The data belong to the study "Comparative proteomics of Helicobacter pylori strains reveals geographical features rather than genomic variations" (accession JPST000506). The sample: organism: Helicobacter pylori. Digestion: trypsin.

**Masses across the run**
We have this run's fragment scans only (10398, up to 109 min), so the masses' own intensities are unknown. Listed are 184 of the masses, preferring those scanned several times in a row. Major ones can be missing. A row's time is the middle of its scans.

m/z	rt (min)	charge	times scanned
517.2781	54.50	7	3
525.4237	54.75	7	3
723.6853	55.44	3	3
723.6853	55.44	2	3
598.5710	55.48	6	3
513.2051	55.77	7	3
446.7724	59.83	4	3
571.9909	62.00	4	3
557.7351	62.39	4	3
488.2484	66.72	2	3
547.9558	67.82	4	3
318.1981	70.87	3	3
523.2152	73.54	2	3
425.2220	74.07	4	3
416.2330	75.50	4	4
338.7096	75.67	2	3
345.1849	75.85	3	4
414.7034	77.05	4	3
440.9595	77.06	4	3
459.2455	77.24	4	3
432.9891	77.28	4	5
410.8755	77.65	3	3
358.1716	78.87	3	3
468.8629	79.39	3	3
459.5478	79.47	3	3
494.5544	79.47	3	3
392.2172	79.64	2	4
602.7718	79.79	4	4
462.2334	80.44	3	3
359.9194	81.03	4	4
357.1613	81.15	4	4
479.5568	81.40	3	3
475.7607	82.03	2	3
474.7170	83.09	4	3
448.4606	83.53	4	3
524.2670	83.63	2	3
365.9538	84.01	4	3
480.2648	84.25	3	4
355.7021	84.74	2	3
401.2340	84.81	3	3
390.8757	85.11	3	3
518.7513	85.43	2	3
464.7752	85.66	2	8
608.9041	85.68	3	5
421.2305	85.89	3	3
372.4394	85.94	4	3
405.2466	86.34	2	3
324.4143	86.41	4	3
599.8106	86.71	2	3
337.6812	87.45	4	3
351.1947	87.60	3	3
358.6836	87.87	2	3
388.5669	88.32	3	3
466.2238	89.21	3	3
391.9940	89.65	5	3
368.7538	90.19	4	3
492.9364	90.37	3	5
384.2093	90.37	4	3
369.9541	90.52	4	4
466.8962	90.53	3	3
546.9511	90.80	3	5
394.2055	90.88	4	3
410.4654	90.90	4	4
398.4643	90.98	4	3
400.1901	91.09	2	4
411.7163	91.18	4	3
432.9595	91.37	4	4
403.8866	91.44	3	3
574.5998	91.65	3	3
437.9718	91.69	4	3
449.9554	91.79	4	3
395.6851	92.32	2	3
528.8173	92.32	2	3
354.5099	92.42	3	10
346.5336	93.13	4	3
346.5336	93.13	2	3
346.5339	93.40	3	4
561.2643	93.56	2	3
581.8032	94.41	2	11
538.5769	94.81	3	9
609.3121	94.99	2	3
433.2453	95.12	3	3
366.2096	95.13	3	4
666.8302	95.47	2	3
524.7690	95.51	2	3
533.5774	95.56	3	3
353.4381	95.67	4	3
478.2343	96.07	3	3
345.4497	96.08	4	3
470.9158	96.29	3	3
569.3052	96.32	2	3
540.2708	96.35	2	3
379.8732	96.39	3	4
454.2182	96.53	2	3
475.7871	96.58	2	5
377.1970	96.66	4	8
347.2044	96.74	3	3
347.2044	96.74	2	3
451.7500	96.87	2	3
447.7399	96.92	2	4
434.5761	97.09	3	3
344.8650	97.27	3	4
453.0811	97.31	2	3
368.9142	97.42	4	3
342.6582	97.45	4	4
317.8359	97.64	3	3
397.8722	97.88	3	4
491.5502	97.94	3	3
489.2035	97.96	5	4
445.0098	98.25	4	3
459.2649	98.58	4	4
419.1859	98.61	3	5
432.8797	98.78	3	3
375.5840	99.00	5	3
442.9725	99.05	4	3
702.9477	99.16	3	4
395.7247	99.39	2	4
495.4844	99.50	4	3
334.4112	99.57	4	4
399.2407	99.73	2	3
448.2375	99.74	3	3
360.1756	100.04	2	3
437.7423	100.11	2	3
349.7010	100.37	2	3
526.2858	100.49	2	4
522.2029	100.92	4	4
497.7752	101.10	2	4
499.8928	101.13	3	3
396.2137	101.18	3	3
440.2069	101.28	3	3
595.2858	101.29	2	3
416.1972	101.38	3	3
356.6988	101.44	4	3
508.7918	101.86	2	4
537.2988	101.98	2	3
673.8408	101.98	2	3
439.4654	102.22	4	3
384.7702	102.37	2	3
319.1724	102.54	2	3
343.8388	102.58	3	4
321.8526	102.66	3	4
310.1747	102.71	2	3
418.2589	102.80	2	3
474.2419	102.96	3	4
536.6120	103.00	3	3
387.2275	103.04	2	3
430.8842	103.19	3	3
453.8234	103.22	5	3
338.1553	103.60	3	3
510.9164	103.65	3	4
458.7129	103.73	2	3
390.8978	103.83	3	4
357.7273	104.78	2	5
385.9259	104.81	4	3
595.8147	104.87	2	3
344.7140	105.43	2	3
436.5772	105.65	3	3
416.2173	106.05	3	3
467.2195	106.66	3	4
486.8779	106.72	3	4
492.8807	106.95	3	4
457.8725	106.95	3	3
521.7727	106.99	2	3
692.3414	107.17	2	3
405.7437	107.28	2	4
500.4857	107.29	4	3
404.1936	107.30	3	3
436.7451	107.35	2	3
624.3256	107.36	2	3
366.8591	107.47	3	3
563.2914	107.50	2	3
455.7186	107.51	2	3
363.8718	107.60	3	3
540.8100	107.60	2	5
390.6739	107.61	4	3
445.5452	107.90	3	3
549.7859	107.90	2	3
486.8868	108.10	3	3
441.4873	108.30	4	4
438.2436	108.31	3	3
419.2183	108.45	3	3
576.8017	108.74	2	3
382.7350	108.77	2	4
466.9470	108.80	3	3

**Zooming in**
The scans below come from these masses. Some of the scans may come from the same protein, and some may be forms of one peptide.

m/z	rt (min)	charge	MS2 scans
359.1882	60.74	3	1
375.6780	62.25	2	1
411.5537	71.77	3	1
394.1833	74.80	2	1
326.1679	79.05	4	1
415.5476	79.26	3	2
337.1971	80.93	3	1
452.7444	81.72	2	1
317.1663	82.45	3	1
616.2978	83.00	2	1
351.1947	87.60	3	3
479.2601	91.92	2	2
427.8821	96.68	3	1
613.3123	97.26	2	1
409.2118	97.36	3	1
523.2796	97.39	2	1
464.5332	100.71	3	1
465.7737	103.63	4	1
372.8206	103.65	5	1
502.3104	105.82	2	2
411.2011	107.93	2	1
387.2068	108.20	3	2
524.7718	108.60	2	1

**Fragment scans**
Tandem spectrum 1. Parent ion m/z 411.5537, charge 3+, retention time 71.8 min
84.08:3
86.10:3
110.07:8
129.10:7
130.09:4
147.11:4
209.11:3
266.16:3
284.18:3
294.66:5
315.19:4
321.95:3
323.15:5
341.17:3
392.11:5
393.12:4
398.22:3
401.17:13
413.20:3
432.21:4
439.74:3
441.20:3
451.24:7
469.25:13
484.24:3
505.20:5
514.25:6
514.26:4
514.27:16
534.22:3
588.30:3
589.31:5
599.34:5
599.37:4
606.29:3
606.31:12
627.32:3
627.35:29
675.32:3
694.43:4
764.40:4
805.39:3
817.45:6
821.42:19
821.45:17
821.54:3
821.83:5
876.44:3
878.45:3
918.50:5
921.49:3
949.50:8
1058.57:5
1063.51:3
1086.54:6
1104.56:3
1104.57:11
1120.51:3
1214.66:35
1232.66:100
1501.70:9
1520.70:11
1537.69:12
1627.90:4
Likeliest peptide: REDLIHGGAHK
Reliability: 0.99
Other possibilities: none
From: Tryptophan synthase beta chain (trpB, P56142)
Peak labels: 147.11 y1; 284.18 y2; 469.25 y5; 606.31 y6; 401.17 b3; 514.26 b4; 627.35 b5; 764.40 b6; 821.42 b7; 878.45 b8; 439.74 b8++; 949.50 b9; 1086.54 b10; 129.10 y1-H2O; 130.09 y1-NH3; 266.16 y2-H2O; 589.31 y6-NH3; 1058.57 y10-H2O; 921.49 a9; 1232.66 precursor; 323.15 HGGA internal; 84.08 imm. K-NH3; 86.10 imm. L/I; 110.07 imm. H

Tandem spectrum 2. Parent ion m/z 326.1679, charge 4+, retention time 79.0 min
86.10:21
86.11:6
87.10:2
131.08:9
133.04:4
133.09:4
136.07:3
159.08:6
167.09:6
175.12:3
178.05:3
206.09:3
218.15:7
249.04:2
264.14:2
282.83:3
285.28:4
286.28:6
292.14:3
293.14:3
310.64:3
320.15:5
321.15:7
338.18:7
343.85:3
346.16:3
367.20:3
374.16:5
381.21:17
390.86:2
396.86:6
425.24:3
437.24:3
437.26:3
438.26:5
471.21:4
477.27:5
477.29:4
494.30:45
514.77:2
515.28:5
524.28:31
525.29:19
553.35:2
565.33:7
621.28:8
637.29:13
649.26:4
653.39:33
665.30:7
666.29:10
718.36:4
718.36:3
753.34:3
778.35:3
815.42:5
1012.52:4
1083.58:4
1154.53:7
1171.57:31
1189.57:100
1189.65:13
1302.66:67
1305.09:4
Likeliest peptide: IC[Carbamidomethyl]GRPH[Carbamidomethyl]SVYR
Reliability: 0.90
Other possibilities: none
From: Small ribosomal subunit protein uS14 (rpsZ, P56021)
Peak labels: 175.12 y1; 338.18 y2; 437.26 y3; 524.28 y4; 718.36 y5; 815.42 y6; 514.77 y8++; 396.86 y9+++; 778.35 b6; 321.15 y2-NH3; 477.27 y7-H2O++; 1171.57 y9-NH3; 133.04 imm. C(cam)

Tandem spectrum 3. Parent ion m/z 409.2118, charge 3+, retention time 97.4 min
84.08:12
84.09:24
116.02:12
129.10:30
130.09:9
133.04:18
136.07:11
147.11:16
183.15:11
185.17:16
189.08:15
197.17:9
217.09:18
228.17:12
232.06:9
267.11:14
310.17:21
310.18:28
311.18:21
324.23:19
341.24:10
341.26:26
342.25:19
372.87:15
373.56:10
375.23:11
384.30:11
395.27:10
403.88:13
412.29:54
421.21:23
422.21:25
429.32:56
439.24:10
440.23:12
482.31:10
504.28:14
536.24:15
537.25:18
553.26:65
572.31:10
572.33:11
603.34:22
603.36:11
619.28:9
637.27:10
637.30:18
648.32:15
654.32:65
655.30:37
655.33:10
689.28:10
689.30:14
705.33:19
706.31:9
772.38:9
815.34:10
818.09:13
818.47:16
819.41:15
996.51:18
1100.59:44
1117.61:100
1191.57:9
Likeliest peptide: KVLAC[Carbamidomethyl]TNEYK
Reliability: 0.99
Other possibilities: none
From: ATP synthase gamma chain (atpG, P56082)
Peak labels: 147.11 y1; 310.18 y2; 553.26 y4; 654.32 y5; 228.17 b2; 341.26 b3; 412.29 b4; 572.33 b5; 129.10 y1-H2O; 130.09 y1-NH3; 421.21 y3-H2O; 536.24 y4-NH3; 637.27 y5-NH3; 324.23 b3-NH3; 395.27 b4-NH3; 384.30 a4; 84.08 imm. K-NH3; 133.04 imm. C(cam); 136.07 imm. Y; 655.33 y5 M+1

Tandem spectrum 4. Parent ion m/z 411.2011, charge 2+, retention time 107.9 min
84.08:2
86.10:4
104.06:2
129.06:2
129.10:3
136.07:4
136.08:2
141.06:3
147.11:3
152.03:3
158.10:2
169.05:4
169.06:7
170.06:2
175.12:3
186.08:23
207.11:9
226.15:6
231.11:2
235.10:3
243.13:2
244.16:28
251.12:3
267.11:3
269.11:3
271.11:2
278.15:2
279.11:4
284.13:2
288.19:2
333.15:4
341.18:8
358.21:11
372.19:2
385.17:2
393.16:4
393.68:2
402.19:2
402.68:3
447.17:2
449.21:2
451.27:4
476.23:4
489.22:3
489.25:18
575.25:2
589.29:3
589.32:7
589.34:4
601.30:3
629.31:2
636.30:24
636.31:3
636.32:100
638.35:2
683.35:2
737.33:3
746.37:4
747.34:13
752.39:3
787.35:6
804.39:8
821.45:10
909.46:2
Likeliest peptide: GQFMNPK
Reliability: 0.99
Other possibilities: none
From: 2-dehydro-3-deoxyphosphooctonate aldolase (kdsA, Q9ZN55)
Peak labels: 147.11 y1; 244.16 y2; 358.21 y3; 489.25 y4; 636.31 y5; 186.08 b2; 333.15 b3; 129.10 y1-H2O; 226.15 y2-H2O; 341.18 y3-NH3; 747.34 y6-NH3; 169.06 b2-NH3; 447.17 b4-NH3; 158.10 a2; 402.19 precursor-H2O++; 402.68 precursor-NH3++; 393.16 FMN internal; 84.08 imm. K-NH3

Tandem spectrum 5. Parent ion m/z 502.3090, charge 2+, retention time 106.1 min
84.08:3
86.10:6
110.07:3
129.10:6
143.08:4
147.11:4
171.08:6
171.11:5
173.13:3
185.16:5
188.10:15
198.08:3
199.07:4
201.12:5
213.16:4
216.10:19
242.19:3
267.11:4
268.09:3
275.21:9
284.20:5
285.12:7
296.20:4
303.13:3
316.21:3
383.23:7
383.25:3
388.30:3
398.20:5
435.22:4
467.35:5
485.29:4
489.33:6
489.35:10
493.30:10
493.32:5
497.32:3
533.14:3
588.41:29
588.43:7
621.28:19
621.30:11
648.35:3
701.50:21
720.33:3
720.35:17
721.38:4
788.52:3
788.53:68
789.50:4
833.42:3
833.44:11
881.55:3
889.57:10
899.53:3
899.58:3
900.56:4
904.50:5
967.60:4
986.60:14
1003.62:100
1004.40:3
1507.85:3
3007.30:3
Likeliest peptide: NTSIVTIKK
Reliability: 0.99
Other possibilities: none
From: C4-type zinc ribbon domain-containing protein (CV728_02485, A0A518YEG3)
Peak labels: 147.11 y1; 275.21 y2; 388.30 y3; 489.35 y4; 588.41 y5; 701.50 y6; 788.52 y7; 889.57 y8; 216.10 b2; 303.13 b3; 129.10 y1-H2O; 198.08 b2-H2O; 199.07 b2-NH3; 285.12 b3-H2O; 398.20 b4-H2O; 188.10 a2; 493.30 precursor-H2O++; 1003.62 precursor; 84.08 imm. K-NH3

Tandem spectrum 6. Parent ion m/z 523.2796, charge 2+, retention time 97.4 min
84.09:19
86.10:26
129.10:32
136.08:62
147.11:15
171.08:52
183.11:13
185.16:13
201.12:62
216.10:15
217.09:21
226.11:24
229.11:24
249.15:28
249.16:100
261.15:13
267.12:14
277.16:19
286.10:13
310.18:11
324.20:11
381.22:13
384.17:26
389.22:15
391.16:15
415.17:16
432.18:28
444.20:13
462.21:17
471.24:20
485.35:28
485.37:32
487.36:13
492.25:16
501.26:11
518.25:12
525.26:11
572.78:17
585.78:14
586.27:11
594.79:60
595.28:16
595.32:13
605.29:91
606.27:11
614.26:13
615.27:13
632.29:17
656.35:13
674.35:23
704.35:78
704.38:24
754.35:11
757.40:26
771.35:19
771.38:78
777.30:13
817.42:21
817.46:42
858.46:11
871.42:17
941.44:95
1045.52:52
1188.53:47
Likeliest peptide: EVIVSENQK
Reliability: 0.99
Other possibilities: none
From: Translational regulator CsrA (csrA, A0AAE5P0Y9)
Peak labels: 147.11 y1; 389.22 y3; 518.25 y4; 605.29 y5; 704.35 y6; 817.46 y7; 229.11 b2; 771.38 b7; 129.10 y1-H2O; 324.20 b3-H2O; 754.35 b7-NH3; 201.12 a2

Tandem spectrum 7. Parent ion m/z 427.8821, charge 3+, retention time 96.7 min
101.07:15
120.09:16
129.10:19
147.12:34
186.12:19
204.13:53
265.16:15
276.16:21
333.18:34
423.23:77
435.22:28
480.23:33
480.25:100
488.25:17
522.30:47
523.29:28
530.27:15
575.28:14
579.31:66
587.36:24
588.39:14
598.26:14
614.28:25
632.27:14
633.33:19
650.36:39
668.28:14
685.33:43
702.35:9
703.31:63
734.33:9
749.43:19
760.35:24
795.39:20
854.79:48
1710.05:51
Likeliest peptide: TKEESQVFE[Carbamidomethyl]K
Reliability: 0.25
Other possibilities: [Carbamidomethyl]-TKEESQVFEK, 0.25; TK[Carbamidomethyl]EESQVFEK, 0.10; TKEE[Carbamidomethyl]SQVFEK, 0.05
The site of the modification is ambiguous.
From: a variant or close relative of Phosphoenolpyruvate synthase (ppsA, P56070), if the peptide is right
Peak labels, taking the likeliest candidate: 147.12 y1; 333.18 y2; 480.25 y3; 579.31 y4; 488.25 b4; 575.28 b5; 703.31 b6; 129.10 y1-H2O; 685.33 b6-H2O

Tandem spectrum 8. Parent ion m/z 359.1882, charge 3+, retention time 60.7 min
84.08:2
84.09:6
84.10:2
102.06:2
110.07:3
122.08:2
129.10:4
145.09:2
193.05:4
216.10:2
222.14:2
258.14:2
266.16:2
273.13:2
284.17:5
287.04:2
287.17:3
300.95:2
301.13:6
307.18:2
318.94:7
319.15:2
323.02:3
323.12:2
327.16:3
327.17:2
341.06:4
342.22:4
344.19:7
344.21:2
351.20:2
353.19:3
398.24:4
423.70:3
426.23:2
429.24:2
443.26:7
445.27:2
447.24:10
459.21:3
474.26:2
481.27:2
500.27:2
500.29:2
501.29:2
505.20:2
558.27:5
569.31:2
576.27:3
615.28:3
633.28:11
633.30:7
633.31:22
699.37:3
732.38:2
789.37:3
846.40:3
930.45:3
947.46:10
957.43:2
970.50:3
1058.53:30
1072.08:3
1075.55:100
Likeliest peptide: KTGGVGEYHK
Reliability: 0.99
Other possibilities: none
From: Hemolysin (F7218_05725, A0A1Q2RUL0)
Peak labels: 284.17 y2; 447.24 y3; 576.27 y4; 633.30 y5; 732.38 y6; 789.37 y7; 846.40 y8; 423.70 y8++; 947.46 y9; 287.17 b3; 344.19 b4; 443.26 b5; 222.14 b5++; 500.29 b6; 129.10 y1-H2O; 266.16 y2-H2O; 558.27 y4-H2O; 615.28 y5-H2O; 930.45 y9-NH3; 327.17 b4-NH3; 426.23 b5-NH3; 353.19 precursor-H2O+++; 1075.55 precursor; 216.10 TGG internal; 110.07 imm. H

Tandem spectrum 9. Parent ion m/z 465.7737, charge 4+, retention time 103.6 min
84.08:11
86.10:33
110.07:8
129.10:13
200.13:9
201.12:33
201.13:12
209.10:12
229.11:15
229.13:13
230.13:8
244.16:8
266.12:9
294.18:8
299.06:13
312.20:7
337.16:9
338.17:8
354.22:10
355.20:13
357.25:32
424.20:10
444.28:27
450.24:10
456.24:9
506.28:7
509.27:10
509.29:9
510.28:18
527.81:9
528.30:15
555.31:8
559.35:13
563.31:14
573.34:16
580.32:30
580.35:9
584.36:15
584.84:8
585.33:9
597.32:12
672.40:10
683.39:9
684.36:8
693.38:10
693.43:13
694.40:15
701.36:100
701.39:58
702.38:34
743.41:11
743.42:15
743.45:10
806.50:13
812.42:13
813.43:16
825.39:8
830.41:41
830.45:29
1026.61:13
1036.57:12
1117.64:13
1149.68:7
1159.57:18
Likeliest peptide: KRNESKPTILLAHQPK
Reliability: 0.99
Other possibilities: none
From: Uncharacterized metallophosphoesterase HP_1044 (HP_1044, O25685)
Peak labels: 244.16 y2; 509.29 y4; 580.32 y5; 693.43 y6; 806.50 y7; 1117.64 y10; 559.35 y10++; 200.13 b3++; 528.30 b4; 743.42 b6; 527.81 b9++; 584.36 b10++; 129.10 y1-H2O; 354.22 y3-H2O; 355.20 y3-NH3; 563.31 y5-NH3; 510.28 b4-H2O; 597.32 b5-H2O; 1036.57 b9-H2O; 1149.68 b10-H2O; 294.18 PTI-H2O internal; 312.20 PTI internal; 337.16 AHQ internal; 84.08 imm. K-NH3; 110.07 imm. H

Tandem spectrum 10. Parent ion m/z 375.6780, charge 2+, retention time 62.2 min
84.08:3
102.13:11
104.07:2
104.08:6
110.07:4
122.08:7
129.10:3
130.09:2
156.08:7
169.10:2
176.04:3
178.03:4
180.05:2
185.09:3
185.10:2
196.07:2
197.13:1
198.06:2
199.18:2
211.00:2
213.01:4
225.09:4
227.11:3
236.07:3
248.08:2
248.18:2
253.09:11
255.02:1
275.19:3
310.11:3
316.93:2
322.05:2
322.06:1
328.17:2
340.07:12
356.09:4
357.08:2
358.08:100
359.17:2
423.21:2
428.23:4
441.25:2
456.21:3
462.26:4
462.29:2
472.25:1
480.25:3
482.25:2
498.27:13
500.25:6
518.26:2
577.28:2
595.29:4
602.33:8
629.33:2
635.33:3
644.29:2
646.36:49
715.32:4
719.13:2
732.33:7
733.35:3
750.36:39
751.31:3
Likeliest peptide: DHGLTAH
Reliability: 0.99
Other possibilities: none
From: a variant or close relative of Phosphoenolpyruvate synthase (ppsA, P56070)
Peak labels: 156.08 y1; 227.11 y2; 328.17 y3; 441.25 y4; 498.27 y5; 635.33 y6; 253.09 b2; 310.11 b3; 423.21 b4; 595.29 b6; 480.25 y5-H2O; 577.28 b6-H2O; 225.09 a2; 750.36 precursor; 110.07 imm. H

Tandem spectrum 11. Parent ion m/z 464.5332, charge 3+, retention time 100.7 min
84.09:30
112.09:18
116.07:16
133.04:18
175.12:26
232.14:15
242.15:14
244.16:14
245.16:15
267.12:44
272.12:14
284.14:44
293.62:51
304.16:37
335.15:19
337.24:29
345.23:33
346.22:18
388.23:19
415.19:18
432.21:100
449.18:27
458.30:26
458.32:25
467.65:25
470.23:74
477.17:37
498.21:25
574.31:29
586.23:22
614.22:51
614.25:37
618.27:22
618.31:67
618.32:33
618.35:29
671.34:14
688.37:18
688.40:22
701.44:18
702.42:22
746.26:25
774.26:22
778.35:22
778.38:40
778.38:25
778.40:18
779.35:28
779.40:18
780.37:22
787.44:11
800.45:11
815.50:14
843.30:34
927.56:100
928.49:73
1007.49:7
Likeliest peptide: unknown

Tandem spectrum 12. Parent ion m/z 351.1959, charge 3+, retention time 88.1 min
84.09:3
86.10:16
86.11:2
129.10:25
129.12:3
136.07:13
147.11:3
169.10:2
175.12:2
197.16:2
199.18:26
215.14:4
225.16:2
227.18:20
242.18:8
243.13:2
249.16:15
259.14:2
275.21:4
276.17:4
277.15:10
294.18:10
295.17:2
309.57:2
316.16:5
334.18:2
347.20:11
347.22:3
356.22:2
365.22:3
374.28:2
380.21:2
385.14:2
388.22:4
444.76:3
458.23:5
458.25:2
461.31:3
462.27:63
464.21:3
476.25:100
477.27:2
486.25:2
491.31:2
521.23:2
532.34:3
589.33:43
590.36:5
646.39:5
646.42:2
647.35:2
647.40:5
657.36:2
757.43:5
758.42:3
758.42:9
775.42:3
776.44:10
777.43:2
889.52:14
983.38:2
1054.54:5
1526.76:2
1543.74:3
Likeliest peptide: YLENASVKK
Reliability: 0.90
Other possibilities: none
From: Leucine--tRNA ligase (leuS, Q9ZJ63)
Peak labels: 147.11 y1; 275.21 y2; 374.28 y3; 461.31 y4; 532.34 y5; 646.39 y6; 775.42 y7; 388.22 y7++; 444.76 y8++; 277.15 b2; 129.10 y1-H2O; 757.43 y7-H2O; 758.42 y7-NH3; 259.14 b2-H2O; 249.16 a2; 136.07 imm. Y

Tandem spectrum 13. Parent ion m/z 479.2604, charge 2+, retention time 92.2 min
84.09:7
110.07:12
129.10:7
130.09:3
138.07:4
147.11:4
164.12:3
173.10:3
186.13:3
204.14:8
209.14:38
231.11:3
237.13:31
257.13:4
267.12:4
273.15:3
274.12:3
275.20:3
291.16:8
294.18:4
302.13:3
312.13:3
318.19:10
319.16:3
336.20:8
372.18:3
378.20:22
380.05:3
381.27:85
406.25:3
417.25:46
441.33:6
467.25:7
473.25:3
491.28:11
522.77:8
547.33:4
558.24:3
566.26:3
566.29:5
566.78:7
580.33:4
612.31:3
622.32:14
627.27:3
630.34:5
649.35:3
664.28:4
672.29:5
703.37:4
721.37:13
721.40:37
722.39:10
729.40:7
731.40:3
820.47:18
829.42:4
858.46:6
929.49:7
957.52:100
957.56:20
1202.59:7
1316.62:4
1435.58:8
Likeliest peptide: HVVMISSGK
Reliability: 0.99
Other possibilities: none
From: Iron-sulfur cluster carrier protein (HGK51_01075, A0ABD7CBP1)
Peak labels: 147.11 y1; 204.14 y2; 291.16 y3; 378.20 y4; 491.28 y5; 622.32 y6; 721.40 y7; 820.47 y8; 237.13 b2; 336.20 b3; 467.25 b4; 580.33 b5; 129.10 y1-H2O; 130.09 y1-NH3; 186.13 y2-H2O; 273.15 y3-H2O; 703.37 y7-H2O; 318.19 b3-H2O; 649.35 b6-H2O; 209.14 a2; 957.52 precursor; 110.07 imm. H

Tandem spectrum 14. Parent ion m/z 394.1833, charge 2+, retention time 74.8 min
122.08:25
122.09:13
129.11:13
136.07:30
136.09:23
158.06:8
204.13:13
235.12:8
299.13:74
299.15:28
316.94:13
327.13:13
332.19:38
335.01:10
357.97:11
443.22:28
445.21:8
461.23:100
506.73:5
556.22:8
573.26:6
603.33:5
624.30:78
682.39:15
Likeliest peptide: YYEGAGK
Reliability: 0.99
Other possibilities: none
From: Hemolysin (F7218_05725, A0A1Q2RUL0)
Peak labels: 204.13 y2; 332.19 y4; 461.23 y5; 624.30 y6; 327.13 b2; 443.22 y5-H2O; 136.07 a1; 299.13 a2

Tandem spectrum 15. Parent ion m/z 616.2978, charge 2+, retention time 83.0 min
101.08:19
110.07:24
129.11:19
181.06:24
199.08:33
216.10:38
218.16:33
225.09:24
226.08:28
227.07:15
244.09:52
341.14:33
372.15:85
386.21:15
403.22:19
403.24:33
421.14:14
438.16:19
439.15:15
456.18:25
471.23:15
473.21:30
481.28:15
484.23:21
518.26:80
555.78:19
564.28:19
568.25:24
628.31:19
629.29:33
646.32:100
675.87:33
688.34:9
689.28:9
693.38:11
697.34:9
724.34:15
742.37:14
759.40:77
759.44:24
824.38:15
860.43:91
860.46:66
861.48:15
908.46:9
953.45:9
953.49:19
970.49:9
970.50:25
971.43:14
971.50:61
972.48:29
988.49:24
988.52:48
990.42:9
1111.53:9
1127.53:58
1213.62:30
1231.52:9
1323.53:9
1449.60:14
Likeliest peptide: NEQTLQDANAK
Reliability: 0.99
Other possibilities: none
From: C4-type zinc ribbon domain-containing protein (CV728_02485, A0A518YEG3)
Peak labels: 218.16 y2; 403.24 y4; 518.26 y5; 646.32 y6; 759.40 y7; 860.46 y8; 988.49 y9; 244.09 b2; 372.15 b3; 473.21 b4; 129.11 y1-H2O; 386.21 y4-NH3; 628.31 y6-H2O; 629.29 y6-NH3; 742.37 y7-NH3; 970.50 y9-H2O; 971.50 y9-NH3; 226.08 b2-H2O; 227.07 b2-NH3; 456.18 b4-NH3; 568.25 b5-H2O; 697.34 b6-NH3; 216.10 a2

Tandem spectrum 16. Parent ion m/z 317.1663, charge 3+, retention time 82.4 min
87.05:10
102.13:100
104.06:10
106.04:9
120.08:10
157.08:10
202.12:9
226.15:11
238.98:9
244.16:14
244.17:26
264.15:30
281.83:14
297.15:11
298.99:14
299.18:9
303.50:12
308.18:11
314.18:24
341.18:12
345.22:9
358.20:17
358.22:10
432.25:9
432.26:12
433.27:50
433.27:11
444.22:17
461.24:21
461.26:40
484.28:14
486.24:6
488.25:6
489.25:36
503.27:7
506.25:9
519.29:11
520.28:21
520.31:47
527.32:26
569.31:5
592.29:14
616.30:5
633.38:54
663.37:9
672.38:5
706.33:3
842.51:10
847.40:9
Likeliest peptide: KGQFMNPK
Reliability: 0.90
Other possibilities: none
From: 2-dehydro-3-deoxyphosphooctonate aldolase (kdsA, Q9ZN55)
Peak labels: 244.17 y2; 358.20 y3; 489.25 y4; 314.18 b3; 461.26 b4; 592.29 b5; 706.33 b6; 226.15 y2-H2O; 341.18 y3-NH3; 297.15 b3-NH3; 444.22 b4-NH3; 120.08 imm. F

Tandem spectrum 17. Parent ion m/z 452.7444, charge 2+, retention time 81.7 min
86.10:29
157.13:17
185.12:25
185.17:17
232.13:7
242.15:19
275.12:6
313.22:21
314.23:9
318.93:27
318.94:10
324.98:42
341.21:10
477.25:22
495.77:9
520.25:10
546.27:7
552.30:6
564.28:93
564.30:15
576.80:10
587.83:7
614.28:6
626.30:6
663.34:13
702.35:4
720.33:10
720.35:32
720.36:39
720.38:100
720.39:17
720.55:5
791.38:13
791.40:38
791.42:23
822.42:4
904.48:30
Likeliest peptide: LAGVSSSQR
Reliability: 0.99
Other possibilities: none
From: Flagellar biosynthesis protein FlhF (flhF, O25679)
Peak labels: 477.25 y4; 564.28 y5; 663.34 y6; 720.36 y7; 791.40 y8; 185.12 b2; 242.15 b3; 341.21 b4; 546.27 y5-H2O; 702.35 y7-H2O; 157.13 a2; 313.22 a4; 904.48 precursor; 314.23 a4 M+1

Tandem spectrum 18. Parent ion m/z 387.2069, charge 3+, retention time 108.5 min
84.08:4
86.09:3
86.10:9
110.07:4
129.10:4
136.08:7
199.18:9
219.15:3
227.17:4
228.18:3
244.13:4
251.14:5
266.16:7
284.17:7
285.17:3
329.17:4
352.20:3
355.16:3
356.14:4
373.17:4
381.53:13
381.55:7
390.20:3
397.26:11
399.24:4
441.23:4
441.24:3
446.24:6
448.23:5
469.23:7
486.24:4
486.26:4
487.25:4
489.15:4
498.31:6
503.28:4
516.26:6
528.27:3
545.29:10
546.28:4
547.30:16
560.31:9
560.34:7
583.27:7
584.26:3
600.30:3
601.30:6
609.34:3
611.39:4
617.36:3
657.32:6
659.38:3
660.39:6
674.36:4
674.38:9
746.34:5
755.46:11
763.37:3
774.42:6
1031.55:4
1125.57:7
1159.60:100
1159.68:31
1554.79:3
Likeliest peptide: KDEINYIHK
Reliability: 0.99
Other possibilities: none
From: Restriction endonuclease (RGC53_05350, A0AAW8XEG7)
Peak labels: 284.17 y2; 397.26 y3; 560.31 y4; 674.36 y5; 1031.55 y8; 516.26 y8++; 244.13 b2; 373.17 b3; 486.26 b4; 600.30 b5; 763.37 b6; 129.10 y1-H2O; 657.32 y5-NH3; 329.17 y5-NH3++; 355.16 b3-H2O; 356.14 b3-NH3; 469.23 b4-NH3; 583.27 b5-NH3; 746.34 b6-NH3; 381.53 precursor-NH3+++; 1159.60 precursor; 86.09 imm. L/I; 110.07 imm. H; 136.08 imm. Y; 584.26 b5-NH3 M+1

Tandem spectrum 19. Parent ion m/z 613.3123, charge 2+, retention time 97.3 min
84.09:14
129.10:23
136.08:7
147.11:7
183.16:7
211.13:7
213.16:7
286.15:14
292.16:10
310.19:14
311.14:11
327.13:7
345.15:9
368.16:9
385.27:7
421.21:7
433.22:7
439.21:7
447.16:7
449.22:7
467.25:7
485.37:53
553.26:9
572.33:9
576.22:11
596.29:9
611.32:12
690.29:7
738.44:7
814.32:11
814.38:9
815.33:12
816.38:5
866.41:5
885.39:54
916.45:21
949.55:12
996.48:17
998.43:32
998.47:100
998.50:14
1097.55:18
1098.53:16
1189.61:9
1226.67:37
The same neutral mass as scan 3, in a different charge state and at about the same time. Recurring here: scan 3's b5, y1, y2 and y4.
Likeliest peptide: KVLAC[Carbamidomethyl]TNEYK
Reliability: 0.99
Other possibilities: none
From: ATP synthase gamma chain (atpG, P56082)
Peak labels: 147.11 y1; 310.19 y2; 439.21 y3; 553.26 y4; 814.32 y6; 885.39 y7; 998.47 y8; 1097.55 y9; 572.33 b5; 916.45 b8; 129.10 y1-H2O; 292.16 y2-H2O; 421.21 y3-H2O; 447.16 AC[Carbamidomethyl]TN internal

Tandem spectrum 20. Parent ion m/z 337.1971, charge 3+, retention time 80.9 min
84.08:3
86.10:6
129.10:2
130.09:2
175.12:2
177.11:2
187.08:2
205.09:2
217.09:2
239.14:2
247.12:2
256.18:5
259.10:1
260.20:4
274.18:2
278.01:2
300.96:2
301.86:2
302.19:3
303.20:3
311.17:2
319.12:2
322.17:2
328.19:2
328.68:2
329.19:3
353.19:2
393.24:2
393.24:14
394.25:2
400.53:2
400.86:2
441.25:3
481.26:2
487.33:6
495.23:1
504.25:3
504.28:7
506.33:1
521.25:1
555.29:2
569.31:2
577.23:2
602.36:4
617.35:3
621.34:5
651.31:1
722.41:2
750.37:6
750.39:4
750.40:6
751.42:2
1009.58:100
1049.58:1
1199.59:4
Likeliest peptide: VRHIDEIK
Reliability: 0.90
Other possibilities: none
From: a variant or close relative of GTPase Der (der, O25505)
Peak labels: 260.20 y2; 504.28 y4; 617.35 y5; 256.18 b2; 393.24 b3; 506.33 b4; 621.34 b5; 311.17 b5++; 750.39 b6; 129.10 y1-H2O; 239.14 b2-NH3; 1009.58 precursor

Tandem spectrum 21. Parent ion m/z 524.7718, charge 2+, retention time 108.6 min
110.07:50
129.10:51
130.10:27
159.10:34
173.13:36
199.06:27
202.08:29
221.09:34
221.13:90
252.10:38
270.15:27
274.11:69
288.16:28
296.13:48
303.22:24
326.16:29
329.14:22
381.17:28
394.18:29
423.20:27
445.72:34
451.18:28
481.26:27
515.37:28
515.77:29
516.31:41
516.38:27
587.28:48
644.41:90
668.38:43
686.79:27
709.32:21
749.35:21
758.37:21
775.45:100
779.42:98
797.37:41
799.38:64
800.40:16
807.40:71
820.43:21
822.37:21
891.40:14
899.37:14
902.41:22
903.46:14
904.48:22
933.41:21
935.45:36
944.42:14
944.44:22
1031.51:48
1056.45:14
Likeliest peptide: SGEMEIVRK
Reliability: 0.90
Other possibilities: none
From: site-specific DNA-methyltransferase (adenine-specific) (C2R92_03585, A0A2T6STW9)
Peak labels: 303.22 y2; 515.37 y4; 644.41 y5; 775.45 y6; 904.48 y7; 481.26 y8++; 274.11 b3; 902.41 b8; 129.10 y1-H2O; 515.77 precursor-H2O++

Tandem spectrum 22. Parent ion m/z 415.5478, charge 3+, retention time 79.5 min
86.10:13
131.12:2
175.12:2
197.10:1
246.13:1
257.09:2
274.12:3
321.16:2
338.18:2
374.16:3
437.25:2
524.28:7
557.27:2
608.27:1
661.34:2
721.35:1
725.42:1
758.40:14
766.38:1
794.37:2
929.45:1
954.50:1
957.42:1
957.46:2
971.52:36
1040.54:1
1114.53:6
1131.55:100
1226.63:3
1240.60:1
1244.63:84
Against scan 2, the neutral mass is about 57.02 Da lighter. Shared peaks include scan 2's y1, y2 and y4. Shifted by that mass: that scan's y5 to 661.34, y6 to 758.40.
Likeliest peptide: IC[Carbamidomethyl]GRPHSVYR
Reliability: 0.99
Other possibilities: none
From: Small ribosomal subunit protein uS14 (rpsZ, P56021)
Peak labels: 175.12 y1; 338.18 y2; 437.25 y3; 524.28 y4; 661.34 y5; 758.40 y6; 971.52 y8; 1131.55 y9; 274.12 b2; 721.35 b6; 321.16 y2-NH3; 954.50 y8-NH3; 1114.53 y9-NH3; 557.27 y9-H2O++; 86.10 a1; 246.13 a2; 1244.63 precursor; 374.16 C[Carbamidomethyl]GR internal

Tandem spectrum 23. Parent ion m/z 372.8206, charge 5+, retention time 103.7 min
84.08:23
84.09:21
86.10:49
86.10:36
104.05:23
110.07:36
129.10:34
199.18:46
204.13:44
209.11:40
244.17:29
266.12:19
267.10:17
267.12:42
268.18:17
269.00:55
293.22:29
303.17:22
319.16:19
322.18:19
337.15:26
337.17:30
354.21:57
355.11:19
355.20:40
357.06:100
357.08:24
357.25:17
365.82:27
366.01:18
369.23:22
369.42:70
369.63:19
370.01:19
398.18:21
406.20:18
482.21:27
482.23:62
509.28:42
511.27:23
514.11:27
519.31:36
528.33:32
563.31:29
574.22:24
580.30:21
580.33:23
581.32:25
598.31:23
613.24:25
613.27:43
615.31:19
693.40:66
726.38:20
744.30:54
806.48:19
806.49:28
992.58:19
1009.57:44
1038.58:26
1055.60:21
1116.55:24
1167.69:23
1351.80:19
Same neutral mass as scan 9, in a different charge state and at about the same time. Recurring here: scan 9's y2, y4, y5 and y7.
Likeliest peptide: KRNESKPTILLAHQPK
Reliability: 0.90
Other possibilities: none
From: Uncharacterized metallophosphoesterase HP_1044 (HP_1044, O25685)
Peak labels: 244.17 y2; 509.28 y4; 580.33 y5; 693.40 y6; 806.49 y7; 615.31 b5; 1167.69 b10; 1351.80 b12; 129.10 y1-H2O; 354.21 y3-H2O; 355.20 y3-NH3; 563.31 y5-NH3; 268.18 b2-NH3; 511.27 b4-NH3; 598.31 b5-NH3; 726.38 b6-NH3; 519.31 b9-NH3++; 369.42 precursor-NH3^5; 322.18 LAH internal; 84.08 imm. K-NH3; 86.10 imm. L/I

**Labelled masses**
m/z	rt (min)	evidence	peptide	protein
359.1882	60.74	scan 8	KTGGVGEYHK	Hemolysin (A0A1Q2RUL0)
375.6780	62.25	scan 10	DHGLTAH	a variant or close relative of ppsA
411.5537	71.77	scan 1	REDLIHGGAHK	trpB
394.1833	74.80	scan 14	YYEGAGK	Hemolysin (A0A1Q2RUL0)
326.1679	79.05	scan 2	IC[Carbamidomethyl]GRPH[Carbamidomethyl]SVYR	rpsZ
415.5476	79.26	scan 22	IC[Carbamidomethyl]GRPHSVYR	rpsZ
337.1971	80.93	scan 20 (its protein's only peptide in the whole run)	VRHIDEIK	a variant or close relative of der (rests on one peptide)
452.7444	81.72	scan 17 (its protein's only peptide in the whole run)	LAGVSSSQR	flhF (rests on one peptide)
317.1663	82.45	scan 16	KGQFMNPK	kdsA
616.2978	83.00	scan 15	NEQTLQDANAK	C4-type zinc ribbon domain-containing protein (A0A518YEG3)
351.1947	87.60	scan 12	YLENASVKK	leuS
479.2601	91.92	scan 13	HVVMISSGK	Iron-sulfur cluster carrier protein (A0ABD7CBP1)
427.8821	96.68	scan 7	TKEESQVFE[Carbamidomethyl]K (only a guess)	a variant or close relative of ppsA, if the peptide is right
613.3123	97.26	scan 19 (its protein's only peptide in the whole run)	KVLAC[Carbamidomethyl]TNEYK	atpG (rests on one peptide)
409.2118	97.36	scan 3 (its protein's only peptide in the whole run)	KVLAC[Carbamidomethyl]TNEYK	atpG (rests on one peptide)
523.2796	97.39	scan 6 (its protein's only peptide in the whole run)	EVIVSENQK	csrA (rests on one peptide)
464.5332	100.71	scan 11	unknown	-
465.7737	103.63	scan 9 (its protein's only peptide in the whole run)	KRNESKPTILLAHQPK	HP_1044 (rests on one peptide)
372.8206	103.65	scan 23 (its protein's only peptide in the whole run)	KRNESKPTILLAHQPK	HP_1044 (rests on one peptide)
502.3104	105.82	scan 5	NTSIVTIKK	C4-type zinc ribbon domain-containing protein (A0A518YEG3)
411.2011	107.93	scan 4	GQFMNPK	kdsA
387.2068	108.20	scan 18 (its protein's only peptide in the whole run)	KDEINYIHK	Restriction endonuclease (A0AAW8XEG7) (rests on one peptide)
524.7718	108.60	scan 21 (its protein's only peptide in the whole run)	SGEMEIVRK	site-specific DNA-methyltransferase (adenine-specific) (A0A2T6STW9) (rests on one peptide)

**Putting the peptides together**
- Scans 4 and 16: 2 peptides of 2-dehydro-3-deoxyphosphooctonate aldolase (kdsA, Q9ZN55). These scans cover residues 131-138 of its 276 residues.
- Scans 5 and 15: 2 peptides of C4-type zinc ribbon domain-containing protein (CV728_02485, A0A518YEG3). These scans cover residues 63-73 and 188-196 of its 255 residues.
- Scans 8 and 14: 2 peptides of Hemolysin (F7218_05725, A0A1Q2RUL0). These scans cover residues 100-109 and 346-352 of its 433 residues.